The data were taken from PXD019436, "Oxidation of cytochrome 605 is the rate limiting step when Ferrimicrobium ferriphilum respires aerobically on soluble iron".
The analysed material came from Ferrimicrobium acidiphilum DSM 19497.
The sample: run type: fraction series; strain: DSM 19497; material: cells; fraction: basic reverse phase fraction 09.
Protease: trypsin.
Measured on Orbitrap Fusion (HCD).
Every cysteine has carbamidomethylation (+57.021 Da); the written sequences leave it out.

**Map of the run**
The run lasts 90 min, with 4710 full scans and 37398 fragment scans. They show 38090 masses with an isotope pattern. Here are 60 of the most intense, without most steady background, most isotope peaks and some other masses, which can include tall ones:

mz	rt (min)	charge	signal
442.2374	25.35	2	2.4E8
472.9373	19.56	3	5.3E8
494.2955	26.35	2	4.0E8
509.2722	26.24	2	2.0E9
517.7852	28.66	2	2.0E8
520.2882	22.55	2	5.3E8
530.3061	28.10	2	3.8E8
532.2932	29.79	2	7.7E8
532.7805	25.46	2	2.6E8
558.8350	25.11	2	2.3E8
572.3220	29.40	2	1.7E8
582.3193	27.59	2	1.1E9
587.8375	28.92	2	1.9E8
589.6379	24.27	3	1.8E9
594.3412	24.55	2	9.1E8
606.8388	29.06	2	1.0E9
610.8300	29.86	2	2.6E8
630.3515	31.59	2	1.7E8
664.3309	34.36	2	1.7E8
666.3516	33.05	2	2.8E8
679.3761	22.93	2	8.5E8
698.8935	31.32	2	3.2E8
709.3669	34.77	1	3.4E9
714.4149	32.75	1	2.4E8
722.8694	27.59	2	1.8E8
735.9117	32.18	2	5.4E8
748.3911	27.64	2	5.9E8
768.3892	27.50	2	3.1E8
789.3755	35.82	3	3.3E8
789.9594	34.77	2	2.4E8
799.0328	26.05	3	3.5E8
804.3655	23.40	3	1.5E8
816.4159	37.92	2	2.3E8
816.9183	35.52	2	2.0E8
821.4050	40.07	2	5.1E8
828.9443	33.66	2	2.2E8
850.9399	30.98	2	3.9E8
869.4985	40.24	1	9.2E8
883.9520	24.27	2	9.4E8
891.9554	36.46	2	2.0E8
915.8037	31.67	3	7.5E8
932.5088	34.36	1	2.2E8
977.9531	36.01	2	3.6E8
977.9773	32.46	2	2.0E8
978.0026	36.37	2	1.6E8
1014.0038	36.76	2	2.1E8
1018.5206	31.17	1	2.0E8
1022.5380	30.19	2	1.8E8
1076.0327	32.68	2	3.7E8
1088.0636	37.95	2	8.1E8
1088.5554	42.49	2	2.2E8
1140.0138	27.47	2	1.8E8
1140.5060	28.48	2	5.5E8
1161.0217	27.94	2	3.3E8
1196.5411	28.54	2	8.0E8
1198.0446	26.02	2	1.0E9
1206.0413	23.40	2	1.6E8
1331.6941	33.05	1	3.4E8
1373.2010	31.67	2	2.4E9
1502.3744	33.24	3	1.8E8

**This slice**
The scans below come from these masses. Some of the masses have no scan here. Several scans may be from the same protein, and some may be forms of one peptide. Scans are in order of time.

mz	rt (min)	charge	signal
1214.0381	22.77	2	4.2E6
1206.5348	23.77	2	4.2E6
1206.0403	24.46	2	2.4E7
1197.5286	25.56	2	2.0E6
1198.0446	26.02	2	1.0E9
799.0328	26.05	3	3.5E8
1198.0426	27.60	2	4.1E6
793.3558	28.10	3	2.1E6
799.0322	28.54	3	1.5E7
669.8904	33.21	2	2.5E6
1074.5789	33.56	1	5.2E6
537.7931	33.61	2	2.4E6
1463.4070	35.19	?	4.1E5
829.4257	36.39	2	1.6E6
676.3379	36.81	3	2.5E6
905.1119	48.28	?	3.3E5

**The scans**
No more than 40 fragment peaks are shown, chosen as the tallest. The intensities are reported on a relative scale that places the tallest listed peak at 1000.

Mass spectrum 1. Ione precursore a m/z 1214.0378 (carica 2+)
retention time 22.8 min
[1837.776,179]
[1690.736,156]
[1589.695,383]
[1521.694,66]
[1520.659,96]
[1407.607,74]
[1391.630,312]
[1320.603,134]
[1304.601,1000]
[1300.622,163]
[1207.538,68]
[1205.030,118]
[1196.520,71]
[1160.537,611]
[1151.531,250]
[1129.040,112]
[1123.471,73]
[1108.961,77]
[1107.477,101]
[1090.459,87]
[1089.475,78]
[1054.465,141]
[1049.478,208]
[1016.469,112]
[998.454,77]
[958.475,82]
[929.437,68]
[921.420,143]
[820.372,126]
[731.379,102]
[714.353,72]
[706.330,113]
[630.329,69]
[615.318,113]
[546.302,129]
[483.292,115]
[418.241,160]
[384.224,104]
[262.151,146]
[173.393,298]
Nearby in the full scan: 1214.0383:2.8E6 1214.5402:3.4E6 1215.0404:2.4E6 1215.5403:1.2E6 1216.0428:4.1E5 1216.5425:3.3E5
Fragment matches:
  262.151 y(2) +SR
  418.241 y(4) +GV
  546.302 y(6) +GA
  706.330 y(7) +C
  820.372 y(8) +N
  921.420 y(9) +T
  1049.478 y(11) +GA
  1207.538 y(13) +GT
  1320.603 y(14) +P(+15.99)
  384.224 b(4)
  483.292 b(5) +V
  630.329 b(6) +M(+15.99)
  731.379 b(7) +T
  1107.477 b(10) +CES
  714.353 b(7)-NH3
  1089.475 b(10)-H2O
  1090.459 b(10)-NH3
  1589.695 b(16)-H2O
  1205.030 precursor-H2O^2
Top hit: LVNGVM(+15.99)TCESP(+15.99)GTGATNCGAGVSR (70%)

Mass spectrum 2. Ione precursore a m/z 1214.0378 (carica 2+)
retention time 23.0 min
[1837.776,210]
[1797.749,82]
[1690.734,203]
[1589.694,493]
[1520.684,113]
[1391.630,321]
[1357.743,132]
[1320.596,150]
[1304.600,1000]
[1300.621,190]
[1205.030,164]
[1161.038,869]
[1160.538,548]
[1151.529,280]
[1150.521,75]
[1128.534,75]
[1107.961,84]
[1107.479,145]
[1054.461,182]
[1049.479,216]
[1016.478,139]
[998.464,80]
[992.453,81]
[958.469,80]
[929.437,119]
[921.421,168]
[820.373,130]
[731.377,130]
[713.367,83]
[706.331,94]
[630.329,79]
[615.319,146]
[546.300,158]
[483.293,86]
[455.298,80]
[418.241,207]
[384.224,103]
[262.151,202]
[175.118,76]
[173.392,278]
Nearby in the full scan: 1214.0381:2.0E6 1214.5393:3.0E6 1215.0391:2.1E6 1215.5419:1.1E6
Fragment matches:
  175.118 y(1) +R
  262.151 y(2) +S
  418.241 y(4) +GV
  546.300 y(6) +GA
  706.331 y(7) +C
  820.373 y(8) +N
  921.421 y(9) +T
  992.453 y(10) +A
  1049.479 y(11) +G
  1150.521 y(12) +T
  1320.596 y(14) +P(+15.99)G
  1797.749 y(18)
  1107.961 y(22)^2
  384.224 b(4)
  483.293 b(5) +V
  630.329 b(6) +M(+15.99)
  731.377 b(7) +T
  1107.479 b(10) +CES
  713.367 b(7)-H2O
  1589.694 b(16)-H2O
  455.298 a(5)
  1205.030 precursor-H2O^2
Top hit: LVNGVM(+15.99)TCESP(+15.99)GTGATNCGAGVSR (45%)

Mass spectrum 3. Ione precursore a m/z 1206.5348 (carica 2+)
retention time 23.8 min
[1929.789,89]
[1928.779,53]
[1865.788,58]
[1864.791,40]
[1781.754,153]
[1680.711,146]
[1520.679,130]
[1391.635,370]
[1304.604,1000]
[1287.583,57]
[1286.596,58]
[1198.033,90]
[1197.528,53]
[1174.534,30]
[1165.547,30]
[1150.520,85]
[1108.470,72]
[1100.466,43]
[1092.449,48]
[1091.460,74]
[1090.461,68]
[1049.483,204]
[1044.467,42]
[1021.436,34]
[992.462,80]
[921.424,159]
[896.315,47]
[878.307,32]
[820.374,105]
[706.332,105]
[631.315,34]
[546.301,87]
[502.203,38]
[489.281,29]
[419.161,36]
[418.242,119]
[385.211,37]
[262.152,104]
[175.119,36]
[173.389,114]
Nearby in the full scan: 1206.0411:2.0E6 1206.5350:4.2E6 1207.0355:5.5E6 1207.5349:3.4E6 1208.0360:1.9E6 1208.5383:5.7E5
Fragment matches:
  175.119 y(1) +R
  262.152 y(2) +S
  418.242 y(4) +GV
  489.281 y(5) +A
  546.301 y(6) +G
  706.332 y(7) +C
  820.374 y(8) +N
  921.424 y(9) +T
  992.462 y(10) +A
  1049.483 y(11) +G
  1150.520 y(12) +T
  1304.604 y(14) +PG
  1391.635 y(15) +S
  1520.679 y(16) +E
  1680.711 y(17) +C
  1781.754 y(18) +T
  1928.779 y(19) +M(+15.99)
  1100.466 y(22)^2 +N(+0.98)GV
  385.211 b(4)
  631.315 b(6) +VM(+15.99)
  1021.436 b(9) +TCE
  1108.470 b(10) +S
  1286.596 y(14)-H2O
  1287.583 y(14)-NH3
  1864.791 y(19)-CH4SO
  1044.467 b(10)-CH4SO
  1090.461 b(10)-H2O
  1174.534 precursor-CH4SO^2
  1197.528 precursor-H2O^2
  1198.033 precursor-NH3^2
  419.161 int(N(+0.98)GVM(+15.99))
  1091.460 b(10)-H2O+i
  1865.788 y(19)-CH4SO+i
  1929.789 y(19)+i
Top hit: LVN(+0.98)GVM(+15.99)TCESPGTGATNCGAGVSR (95%)

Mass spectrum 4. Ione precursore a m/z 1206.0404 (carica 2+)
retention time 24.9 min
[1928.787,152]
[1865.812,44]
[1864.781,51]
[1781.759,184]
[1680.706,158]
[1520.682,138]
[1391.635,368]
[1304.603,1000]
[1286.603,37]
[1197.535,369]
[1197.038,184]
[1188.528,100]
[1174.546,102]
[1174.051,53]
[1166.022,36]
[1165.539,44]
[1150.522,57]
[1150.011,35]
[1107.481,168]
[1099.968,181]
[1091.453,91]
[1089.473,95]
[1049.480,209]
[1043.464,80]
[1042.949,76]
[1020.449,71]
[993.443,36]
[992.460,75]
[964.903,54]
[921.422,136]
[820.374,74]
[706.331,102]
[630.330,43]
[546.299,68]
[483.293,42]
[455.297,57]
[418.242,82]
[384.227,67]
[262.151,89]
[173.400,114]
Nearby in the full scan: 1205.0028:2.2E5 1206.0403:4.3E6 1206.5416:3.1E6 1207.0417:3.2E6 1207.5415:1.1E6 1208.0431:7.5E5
Compared with scan 3, the neutral mass is about 0.99 Da lighter. The peaks in common include that scan's y(11), y(12), y(14), y(15), y(16), y(17), y(18) and y(19). Moved by the same mass, divided by the ion's charge: scan 3's b(4) to 384.227, b(6) to 630.330, b(9) to 1020.449, b(10) to 1107.481, y(22)^2 to 1099.968.
Fragment matches:
  262.151 y(2) +SR
  418.242 y(4) +GV
  546.299 y(6) +GA
  706.331 y(7) +C
  820.374 y(8) +N
  921.422 y(9) +T
  992.460 y(10) +A
  1049.480 y(11) +G
  1150.522 y(12) +T
  1304.603 y(14) +PG
  1391.635 y(15) +S
  1520.682 y(16) +E
  1680.706 y(17) +C
  1781.759 y(18) +T
  1928.787 y(19) +M(+15.99)
  964.903 y(19)^2
  1042.949 y(21)^2 +GV
  1099.968 y(22)^2 +N
  384.227 b(4)
  483.293 b(5) +V
  630.330 b(6) +M(+15.99)
  1020.449 b(9) +TCE
  1107.481 b(10) +S
  1286.603 y(14)-H2O
  1091.453 y(22)-NH3^2
  1089.473 b(10)-H2O
  455.297 a(5)
  1174.051 precursor-CH4SO^2
  1197.038 precursor-H2O^2
  1197.535 precursor-NH3^2
  1174.546 precursor-CH4SO^2+i
Top hit: LVNGVM(+15.99)TCESPGTGATNCGAGVSR (99%)

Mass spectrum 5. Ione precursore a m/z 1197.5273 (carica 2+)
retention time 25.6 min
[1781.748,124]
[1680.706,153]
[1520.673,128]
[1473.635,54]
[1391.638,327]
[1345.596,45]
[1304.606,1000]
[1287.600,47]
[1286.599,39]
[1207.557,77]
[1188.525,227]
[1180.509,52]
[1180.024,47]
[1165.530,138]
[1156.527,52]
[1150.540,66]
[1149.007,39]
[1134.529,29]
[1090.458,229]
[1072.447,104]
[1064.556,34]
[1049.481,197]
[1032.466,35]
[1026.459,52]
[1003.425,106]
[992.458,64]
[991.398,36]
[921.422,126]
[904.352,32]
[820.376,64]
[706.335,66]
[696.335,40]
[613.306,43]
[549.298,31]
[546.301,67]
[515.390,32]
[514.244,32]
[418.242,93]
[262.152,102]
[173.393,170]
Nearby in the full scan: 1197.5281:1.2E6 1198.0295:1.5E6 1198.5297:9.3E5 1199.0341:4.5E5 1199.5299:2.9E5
Against scan 4, this peptide measures about 17.03 Da lighter. Recurring here: scan 4's y(10), y(11), y(12), y(14), y(15), y(16), y(17) and y(18). Shifted by that mass: scan 4's b(6) to 613.306, b(9) to 1003.425, b(10) to 1090.458.
Fragment matches:
  262.152 y(2) +SR
  418.242 y(4) +GV
  546.301 y(6) +GA
  706.335 y(7) +C
  820.376 y(8) +N
  921.422 y(9) +T
  992.458 y(10) +A
  1049.481 y(11) +G
  1150.540 y(12) +T
  1207.557 y(13) +G
  1304.606 y(14) +P
  1391.638 y(15) +S
  1520.673 y(16) +E
  1680.706 y(17) +C
  1781.748 y(18) +T
  613.306 b(6)
  1003.425 b(9) +TCE
  1090.458 b(10) +S
  1345.596 b(13) +PGT
  1473.635 b(15) +GA
  1032.466 y(11)-NH3
  1286.599 y(14)-H2O
  696.335 b(7)-H2O
  1026.459 b(10)-CH4SO
  1072.447 b(10)-H2O
  1165.530 precursor-CH4SO^2
  1188.525 precursor-H2O^2
  1287.600 y(14)-H2O+i
Top hit: LVN(-17.03)GVM(+15.99)TCESPGTGATNCGAGVSR (70%)

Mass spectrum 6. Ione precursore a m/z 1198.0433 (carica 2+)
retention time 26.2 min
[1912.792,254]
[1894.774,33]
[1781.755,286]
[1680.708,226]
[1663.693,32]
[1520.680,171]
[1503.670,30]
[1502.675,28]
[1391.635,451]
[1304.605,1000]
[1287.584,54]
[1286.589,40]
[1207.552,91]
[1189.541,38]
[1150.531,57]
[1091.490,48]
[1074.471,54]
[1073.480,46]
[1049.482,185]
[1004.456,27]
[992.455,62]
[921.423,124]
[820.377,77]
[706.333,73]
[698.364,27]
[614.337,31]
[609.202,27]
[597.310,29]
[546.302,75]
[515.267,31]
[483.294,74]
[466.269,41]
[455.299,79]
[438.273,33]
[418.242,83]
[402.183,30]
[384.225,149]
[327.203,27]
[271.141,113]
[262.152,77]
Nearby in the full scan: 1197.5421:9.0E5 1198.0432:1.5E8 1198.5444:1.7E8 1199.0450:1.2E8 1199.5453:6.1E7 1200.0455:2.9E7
Compared with scan 4, the neutral mass is about 15.99 Da lighter. The peaks in common include scan 4's y(10), y(11), y(12), y(14), y(15), y(16), y(17) and y(18). Moved by the same mass: scan 4's b(6) to 614.337, b(9) to 1004.456, b(10) to 1091.490, y(19) to 1912.792.
Fragment matches:
  262.152 y(2) +SR
  418.242 y(4) +GV
  546.302 y(6) +GA
  706.333 y(7) +C
  820.377 y(8) +N
  921.423 y(9) +T
  992.455 y(10) +A
  1049.482 y(11) +G
  1150.531 y(12) +T
  1207.552 y(13) +G
  1304.605 y(14) +P
  1391.635 y(15) +S
  1520.680 y(16) +E
  1680.708 y(17) +C
  1781.755 y(18) +T
  1912.792 y(19) +M
  327.203 b(3) +LVN
  384.225 b(4) +G
  483.294 b(5) +V
  614.337 b(6) +M
  1004.456 b(9) +TCE
  1091.490 b(10) +S
  1286.589 y(14)-H2O
  1287.584 y(14)-NH3
  1502.675 y(16)-H2O
  1663.693 y(17)-NH3
  1894.774 y(19)-H2O
  466.269 b(5)-NH3
  597.310 b(6)-NH3
  1073.480 b(10)-H2O
  1074.471 b(10)-NH3
  455.299 a(5)
  1189.541 precursor-NH3^2
  271.141 int(VNG)
  402.183 int(NGVM)
  1503.670 y(16)-H2O+i
Top hit: LVNGVMTCESPGTGATNCGAGVSR (99%)

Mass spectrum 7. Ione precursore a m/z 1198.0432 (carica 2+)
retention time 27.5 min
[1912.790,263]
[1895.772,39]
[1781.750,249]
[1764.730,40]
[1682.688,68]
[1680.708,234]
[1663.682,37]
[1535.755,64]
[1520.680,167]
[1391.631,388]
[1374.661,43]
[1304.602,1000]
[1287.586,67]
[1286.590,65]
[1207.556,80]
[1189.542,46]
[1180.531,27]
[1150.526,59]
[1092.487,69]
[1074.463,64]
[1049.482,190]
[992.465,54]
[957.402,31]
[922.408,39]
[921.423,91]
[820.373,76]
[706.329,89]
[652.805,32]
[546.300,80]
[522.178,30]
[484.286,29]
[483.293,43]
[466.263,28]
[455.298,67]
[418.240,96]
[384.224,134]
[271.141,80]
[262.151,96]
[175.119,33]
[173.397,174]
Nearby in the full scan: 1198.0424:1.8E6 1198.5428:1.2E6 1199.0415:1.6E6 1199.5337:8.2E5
The same precursor as scan 6. Recurring here: scan 6's y(12), y(13), y(14), y(15), y(16), y(17), y(18) and y(19).
Fragment matches:
  175.119 y(1) +R
  262.151 y(2) +S
  418.240 y(4) +GV
  546.300 y(6) +GA
  706.329 y(7) +C
  820.373 y(8) +N
  921.423 y(9) +T
  992.465 y(10) +A
  1049.482 y(11) +G
  1150.526 y(12) +T
  1207.556 y(13) +G
  1304.602 y(14) +P
  652.805 y(14)^2
  1391.631 y(15) +S
  1520.680 y(16) +E
  1680.708 y(17) +C
  1781.750 y(18) +T
  1912.790 y(19) +M
  384.224 b(4)
  483.293 b(5) +V
  1286.590 y(14)-H2O
  1287.586 y(14)-NH3
  1663.682 y(17)-NH3
  1764.730 y(18)-NH3
  1895.772 y(19)-NH3
  466.263 b(5)-NH3
  1074.463 b(10)-NH3
  455.298 a(5)
  1189.542 precursor-NH3^2
  271.141 int(VNG)
Top hit: LVNGVMTCESPGTGATNCGAGVSR (99%)

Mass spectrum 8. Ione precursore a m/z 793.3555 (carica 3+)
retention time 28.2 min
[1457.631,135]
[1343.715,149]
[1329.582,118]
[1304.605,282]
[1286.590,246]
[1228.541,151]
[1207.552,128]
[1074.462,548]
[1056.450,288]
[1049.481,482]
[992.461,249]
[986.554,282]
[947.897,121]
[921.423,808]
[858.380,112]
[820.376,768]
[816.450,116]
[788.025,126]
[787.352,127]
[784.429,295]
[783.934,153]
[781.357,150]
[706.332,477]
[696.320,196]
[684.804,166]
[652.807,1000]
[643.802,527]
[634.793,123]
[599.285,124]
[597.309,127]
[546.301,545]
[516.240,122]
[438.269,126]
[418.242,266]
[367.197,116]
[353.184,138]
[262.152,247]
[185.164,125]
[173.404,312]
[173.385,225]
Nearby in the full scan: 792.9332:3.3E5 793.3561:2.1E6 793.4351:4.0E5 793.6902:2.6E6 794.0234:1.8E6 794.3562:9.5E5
Against scan 7, this peptide measures about 17.03 Da lighter. The peaks in common include scan 7's y(7), y(8), y(9), y(10), y(11), y(13), y(14) and y(14)^2. Moved by the same mass: that scan's b(4) to 367.197.
Fragment matches:
  262.152 y(2) +SR
  418.242 y(4) +GV
  546.301 y(6) +GA
  706.332 y(7) +C
  820.376 y(8) +N
  921.423 y(9) +T
  992.461 y(10) +A
  1049.481 y(11) +G
  1207.552 y(13) +GT
  1304.605 y(14) +P
  652.807 y(14)^2
  696.320 y(15)^2 +S
  367.197 b(4)
  597.309 b(6) +VM
  858.380 b(8) +TC
  1074.462 b(10) +ES
  1228.541 b(12) +PG
  1329.582 b(13) +T
  1457.631 b(15) +GA
  516.240 y(11)-H2O^2
  1286.590 y(14)-H2O
  643.802 y(14)-H2O^2
  947.897 y(19)-H2O^2
  1056.450 b(10)-H2O
  185.164 a(2)
  787.352 precursor-H2O^3
  353.184 int(VN(-17.03)GV)
Top hit: LVN(-17.03)GVMTCESPGTGATNCGAGVSR (70%)

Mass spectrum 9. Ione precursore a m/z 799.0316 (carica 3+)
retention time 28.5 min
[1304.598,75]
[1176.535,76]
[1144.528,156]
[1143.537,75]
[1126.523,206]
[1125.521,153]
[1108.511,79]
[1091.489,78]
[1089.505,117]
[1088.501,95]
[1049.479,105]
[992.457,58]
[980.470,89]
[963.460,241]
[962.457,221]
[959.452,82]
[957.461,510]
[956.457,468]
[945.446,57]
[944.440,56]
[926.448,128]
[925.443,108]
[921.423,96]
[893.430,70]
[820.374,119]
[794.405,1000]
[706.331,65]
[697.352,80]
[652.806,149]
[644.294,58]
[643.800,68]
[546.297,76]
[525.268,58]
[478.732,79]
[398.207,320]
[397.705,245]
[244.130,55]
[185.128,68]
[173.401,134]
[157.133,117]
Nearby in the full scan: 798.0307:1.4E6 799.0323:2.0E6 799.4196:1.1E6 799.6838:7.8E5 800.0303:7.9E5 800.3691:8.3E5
The same neutral mass as scan 6, at another charge, but 2 min later. The peaks in common include that scan's b(10), y(6), y(7), y(8), y(9), y(10), y(11) and y(14).
Fragment matches:
  546.297 y(6)
  706.331 y(7) +C
  820.374 y(8) +N
  921.423 y(9) +T
  992.457 y(10) +A
  1049.479 y(11) +G
  1304.598 y(14) +PGT
  652.806 y(14)^2
  1091.489 b(10)
  643.800 y(14)-H2O^2
  644.294 y(14)-NH3^2
Top hit: LVNGVMTCESPGTGATNCGAGVSR (90%)

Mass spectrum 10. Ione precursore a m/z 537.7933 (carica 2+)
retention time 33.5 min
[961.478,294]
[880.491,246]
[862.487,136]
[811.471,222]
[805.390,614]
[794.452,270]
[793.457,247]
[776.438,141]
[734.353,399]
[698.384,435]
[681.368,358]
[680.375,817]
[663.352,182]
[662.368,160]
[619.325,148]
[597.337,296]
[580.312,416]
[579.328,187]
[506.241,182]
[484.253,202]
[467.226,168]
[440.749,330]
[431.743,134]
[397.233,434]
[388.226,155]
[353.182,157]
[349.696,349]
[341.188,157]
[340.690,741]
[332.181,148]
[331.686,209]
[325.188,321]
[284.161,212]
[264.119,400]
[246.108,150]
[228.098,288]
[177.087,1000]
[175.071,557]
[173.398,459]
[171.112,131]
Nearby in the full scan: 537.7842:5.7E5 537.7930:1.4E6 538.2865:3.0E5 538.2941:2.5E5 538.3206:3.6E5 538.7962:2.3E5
Fragment matches:
  177.087 y(2) +SA
  264.119 y(3) +S
  484.253 b(5)
  597.337 b(6) +I
  698.384 b(7) +T
  811.471 b(8) +L
  246.108 y(3)-H2O
  353.182 b(4)-NH3
  467.226 b(5)-NH3
  579.328 b(6)-H2O
  580.312 b(6)-NH3
  680.375 b(7)-H2O
  793.457 b(8)-H2O
  880.491 b(9)-H2O
  171.112 int(GI)
  175.071 int(SS)
Top hit: QAGINITLSSA (99%)

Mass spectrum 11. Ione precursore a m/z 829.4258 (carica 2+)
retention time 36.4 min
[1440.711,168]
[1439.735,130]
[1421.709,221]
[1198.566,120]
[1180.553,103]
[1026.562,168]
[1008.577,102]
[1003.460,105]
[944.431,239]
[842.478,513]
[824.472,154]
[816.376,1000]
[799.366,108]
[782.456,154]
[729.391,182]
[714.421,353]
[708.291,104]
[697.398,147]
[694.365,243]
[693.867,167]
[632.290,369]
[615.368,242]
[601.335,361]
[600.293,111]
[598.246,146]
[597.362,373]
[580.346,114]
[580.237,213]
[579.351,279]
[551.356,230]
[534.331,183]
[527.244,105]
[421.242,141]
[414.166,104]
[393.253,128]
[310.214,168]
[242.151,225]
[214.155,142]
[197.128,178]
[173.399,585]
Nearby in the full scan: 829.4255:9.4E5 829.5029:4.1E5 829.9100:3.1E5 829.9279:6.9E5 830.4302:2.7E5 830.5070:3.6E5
Fragment matches:
  632.290 y(6)
  816.376 y(8) +PS
  944.431 y(9) +Q
  242.151 b(2) +QL
  551.356 b(5) +PVI
  714.421 b(6) +Y
  842.478 b(7) +Q
  1026.562 b(9) +PS
  421.242 b(4)-NH3
  534.331 b(5)-NH3
  697.398 b(6)-NH3
  824.472 b(7)-H2O
  1421.709 b(13)-H2O
  214.155 a(2)
  197.128 int(PV)
  310.214 int(LPV)
  414.166 int(SPDN)
  527.244 int(PDNSI)
  598.246 int(PSPDNS)
  601.335 int(PVIYQ)
Top hit: QLPVIYQPSPDNSIS (90%)

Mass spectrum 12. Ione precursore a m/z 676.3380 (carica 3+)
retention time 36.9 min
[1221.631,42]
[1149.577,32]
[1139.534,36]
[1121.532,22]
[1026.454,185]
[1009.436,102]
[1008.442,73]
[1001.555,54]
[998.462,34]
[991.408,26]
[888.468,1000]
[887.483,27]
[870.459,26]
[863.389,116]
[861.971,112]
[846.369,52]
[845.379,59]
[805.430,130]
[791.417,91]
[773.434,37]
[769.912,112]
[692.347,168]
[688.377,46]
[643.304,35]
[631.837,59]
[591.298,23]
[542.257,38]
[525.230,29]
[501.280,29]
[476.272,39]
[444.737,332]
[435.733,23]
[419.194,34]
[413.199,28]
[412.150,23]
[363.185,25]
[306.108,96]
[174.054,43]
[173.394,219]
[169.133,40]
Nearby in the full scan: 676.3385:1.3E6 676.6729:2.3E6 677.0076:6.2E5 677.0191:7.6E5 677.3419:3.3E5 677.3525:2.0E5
Fragment matches:
  363.185 y(3) +SQ(+0.98)K
  476.272 y(4) +L
  591.298 y(5) +D
  692.347 y(6) +T
  791.417 y(7) +V
  888.468 y(8) +P
  444.737 y(8)^2
  1001.555 y(9) +L
  501.280 y(9)^2
  1221.631 y(11) +GY
  542.257 b(6)
  643.304 b(7) +T
  863.389 b(9) +YG
  1026.454 b(10) +Y
  1139.534 b(11) +L
  870.459 y(8)-H2O
  435.733 y(8)-H2O^2
  412.150 b(5)-NH3
  525.230 b(6)-NH3
  845.379 b(9)-H2O
  846.369 b(9)-NH3
  1008.442 b(10)-H2O
  1009.436 b(10)-NH3
  1121.532 b(11)-H2O
  998.462 a(10)
Top hit: AGN(+0.98)NAITYGYLPVTDLSQ(+0.98)K (65%) / AGNN(+0.98)AITYGYLPVTDLSQ(+0.98)K (30%)

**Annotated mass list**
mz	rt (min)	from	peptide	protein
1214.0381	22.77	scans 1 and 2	LVNGVM(+15.99)TCESP(+15.99)GTGATNCGAGVSR (uncertain)	oppA, if the peptide is right
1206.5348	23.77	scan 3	LVN(+0.98)GVM(+15.99)TCESPGTGATNCGAGVSR	oppA
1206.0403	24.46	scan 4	LVNGVM(+15.99)TCESPGTGATNCGAGVSR	oppA
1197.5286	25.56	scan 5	LVN(-17.03)GVM(+15.99)TCESPGTGATNCGAGVSR (uncertain)	oppA, if the peptide is right
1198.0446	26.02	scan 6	LVNGVMTCESPGTGATNCGAGVSR	oppA
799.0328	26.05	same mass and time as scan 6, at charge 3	LVNGVMTCESPGTGATNCGAGVSR	oppA
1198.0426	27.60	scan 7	LVNGVMTCESPGTGATNCGAGVSR	oppA
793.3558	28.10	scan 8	LVN(-17.03)GVMTCESPGTGATNCGAGVSR (uncertain)	oppA, if the peptide is right
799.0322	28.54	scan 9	LVNGVMTCESPGTGATNCGAGVSR	oppA
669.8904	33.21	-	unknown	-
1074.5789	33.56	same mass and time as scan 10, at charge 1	QAGINITLSSA	oppA
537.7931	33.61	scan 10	QAGINITLSSA	oppA
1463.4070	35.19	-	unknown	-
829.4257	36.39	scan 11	QLPVIYQPSPDNSIS	oppA
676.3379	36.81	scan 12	AGN(+0.98)NAITYGYLPVTDLSQ(+0.98)K (site uncertain)	oppA
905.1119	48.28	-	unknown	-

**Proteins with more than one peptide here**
- Scans 3, 4, 6, 7, 9, 10, 11 and 12: 4 peptides of Periplasmic oligopeptide-binding protein (oppA, A0A0D8FXN5). These scans cover residues 314-332, 436-459, 489-499 and 586-600 of its 626 residues. Scans 1, 2, 5 and 8 may belong here too.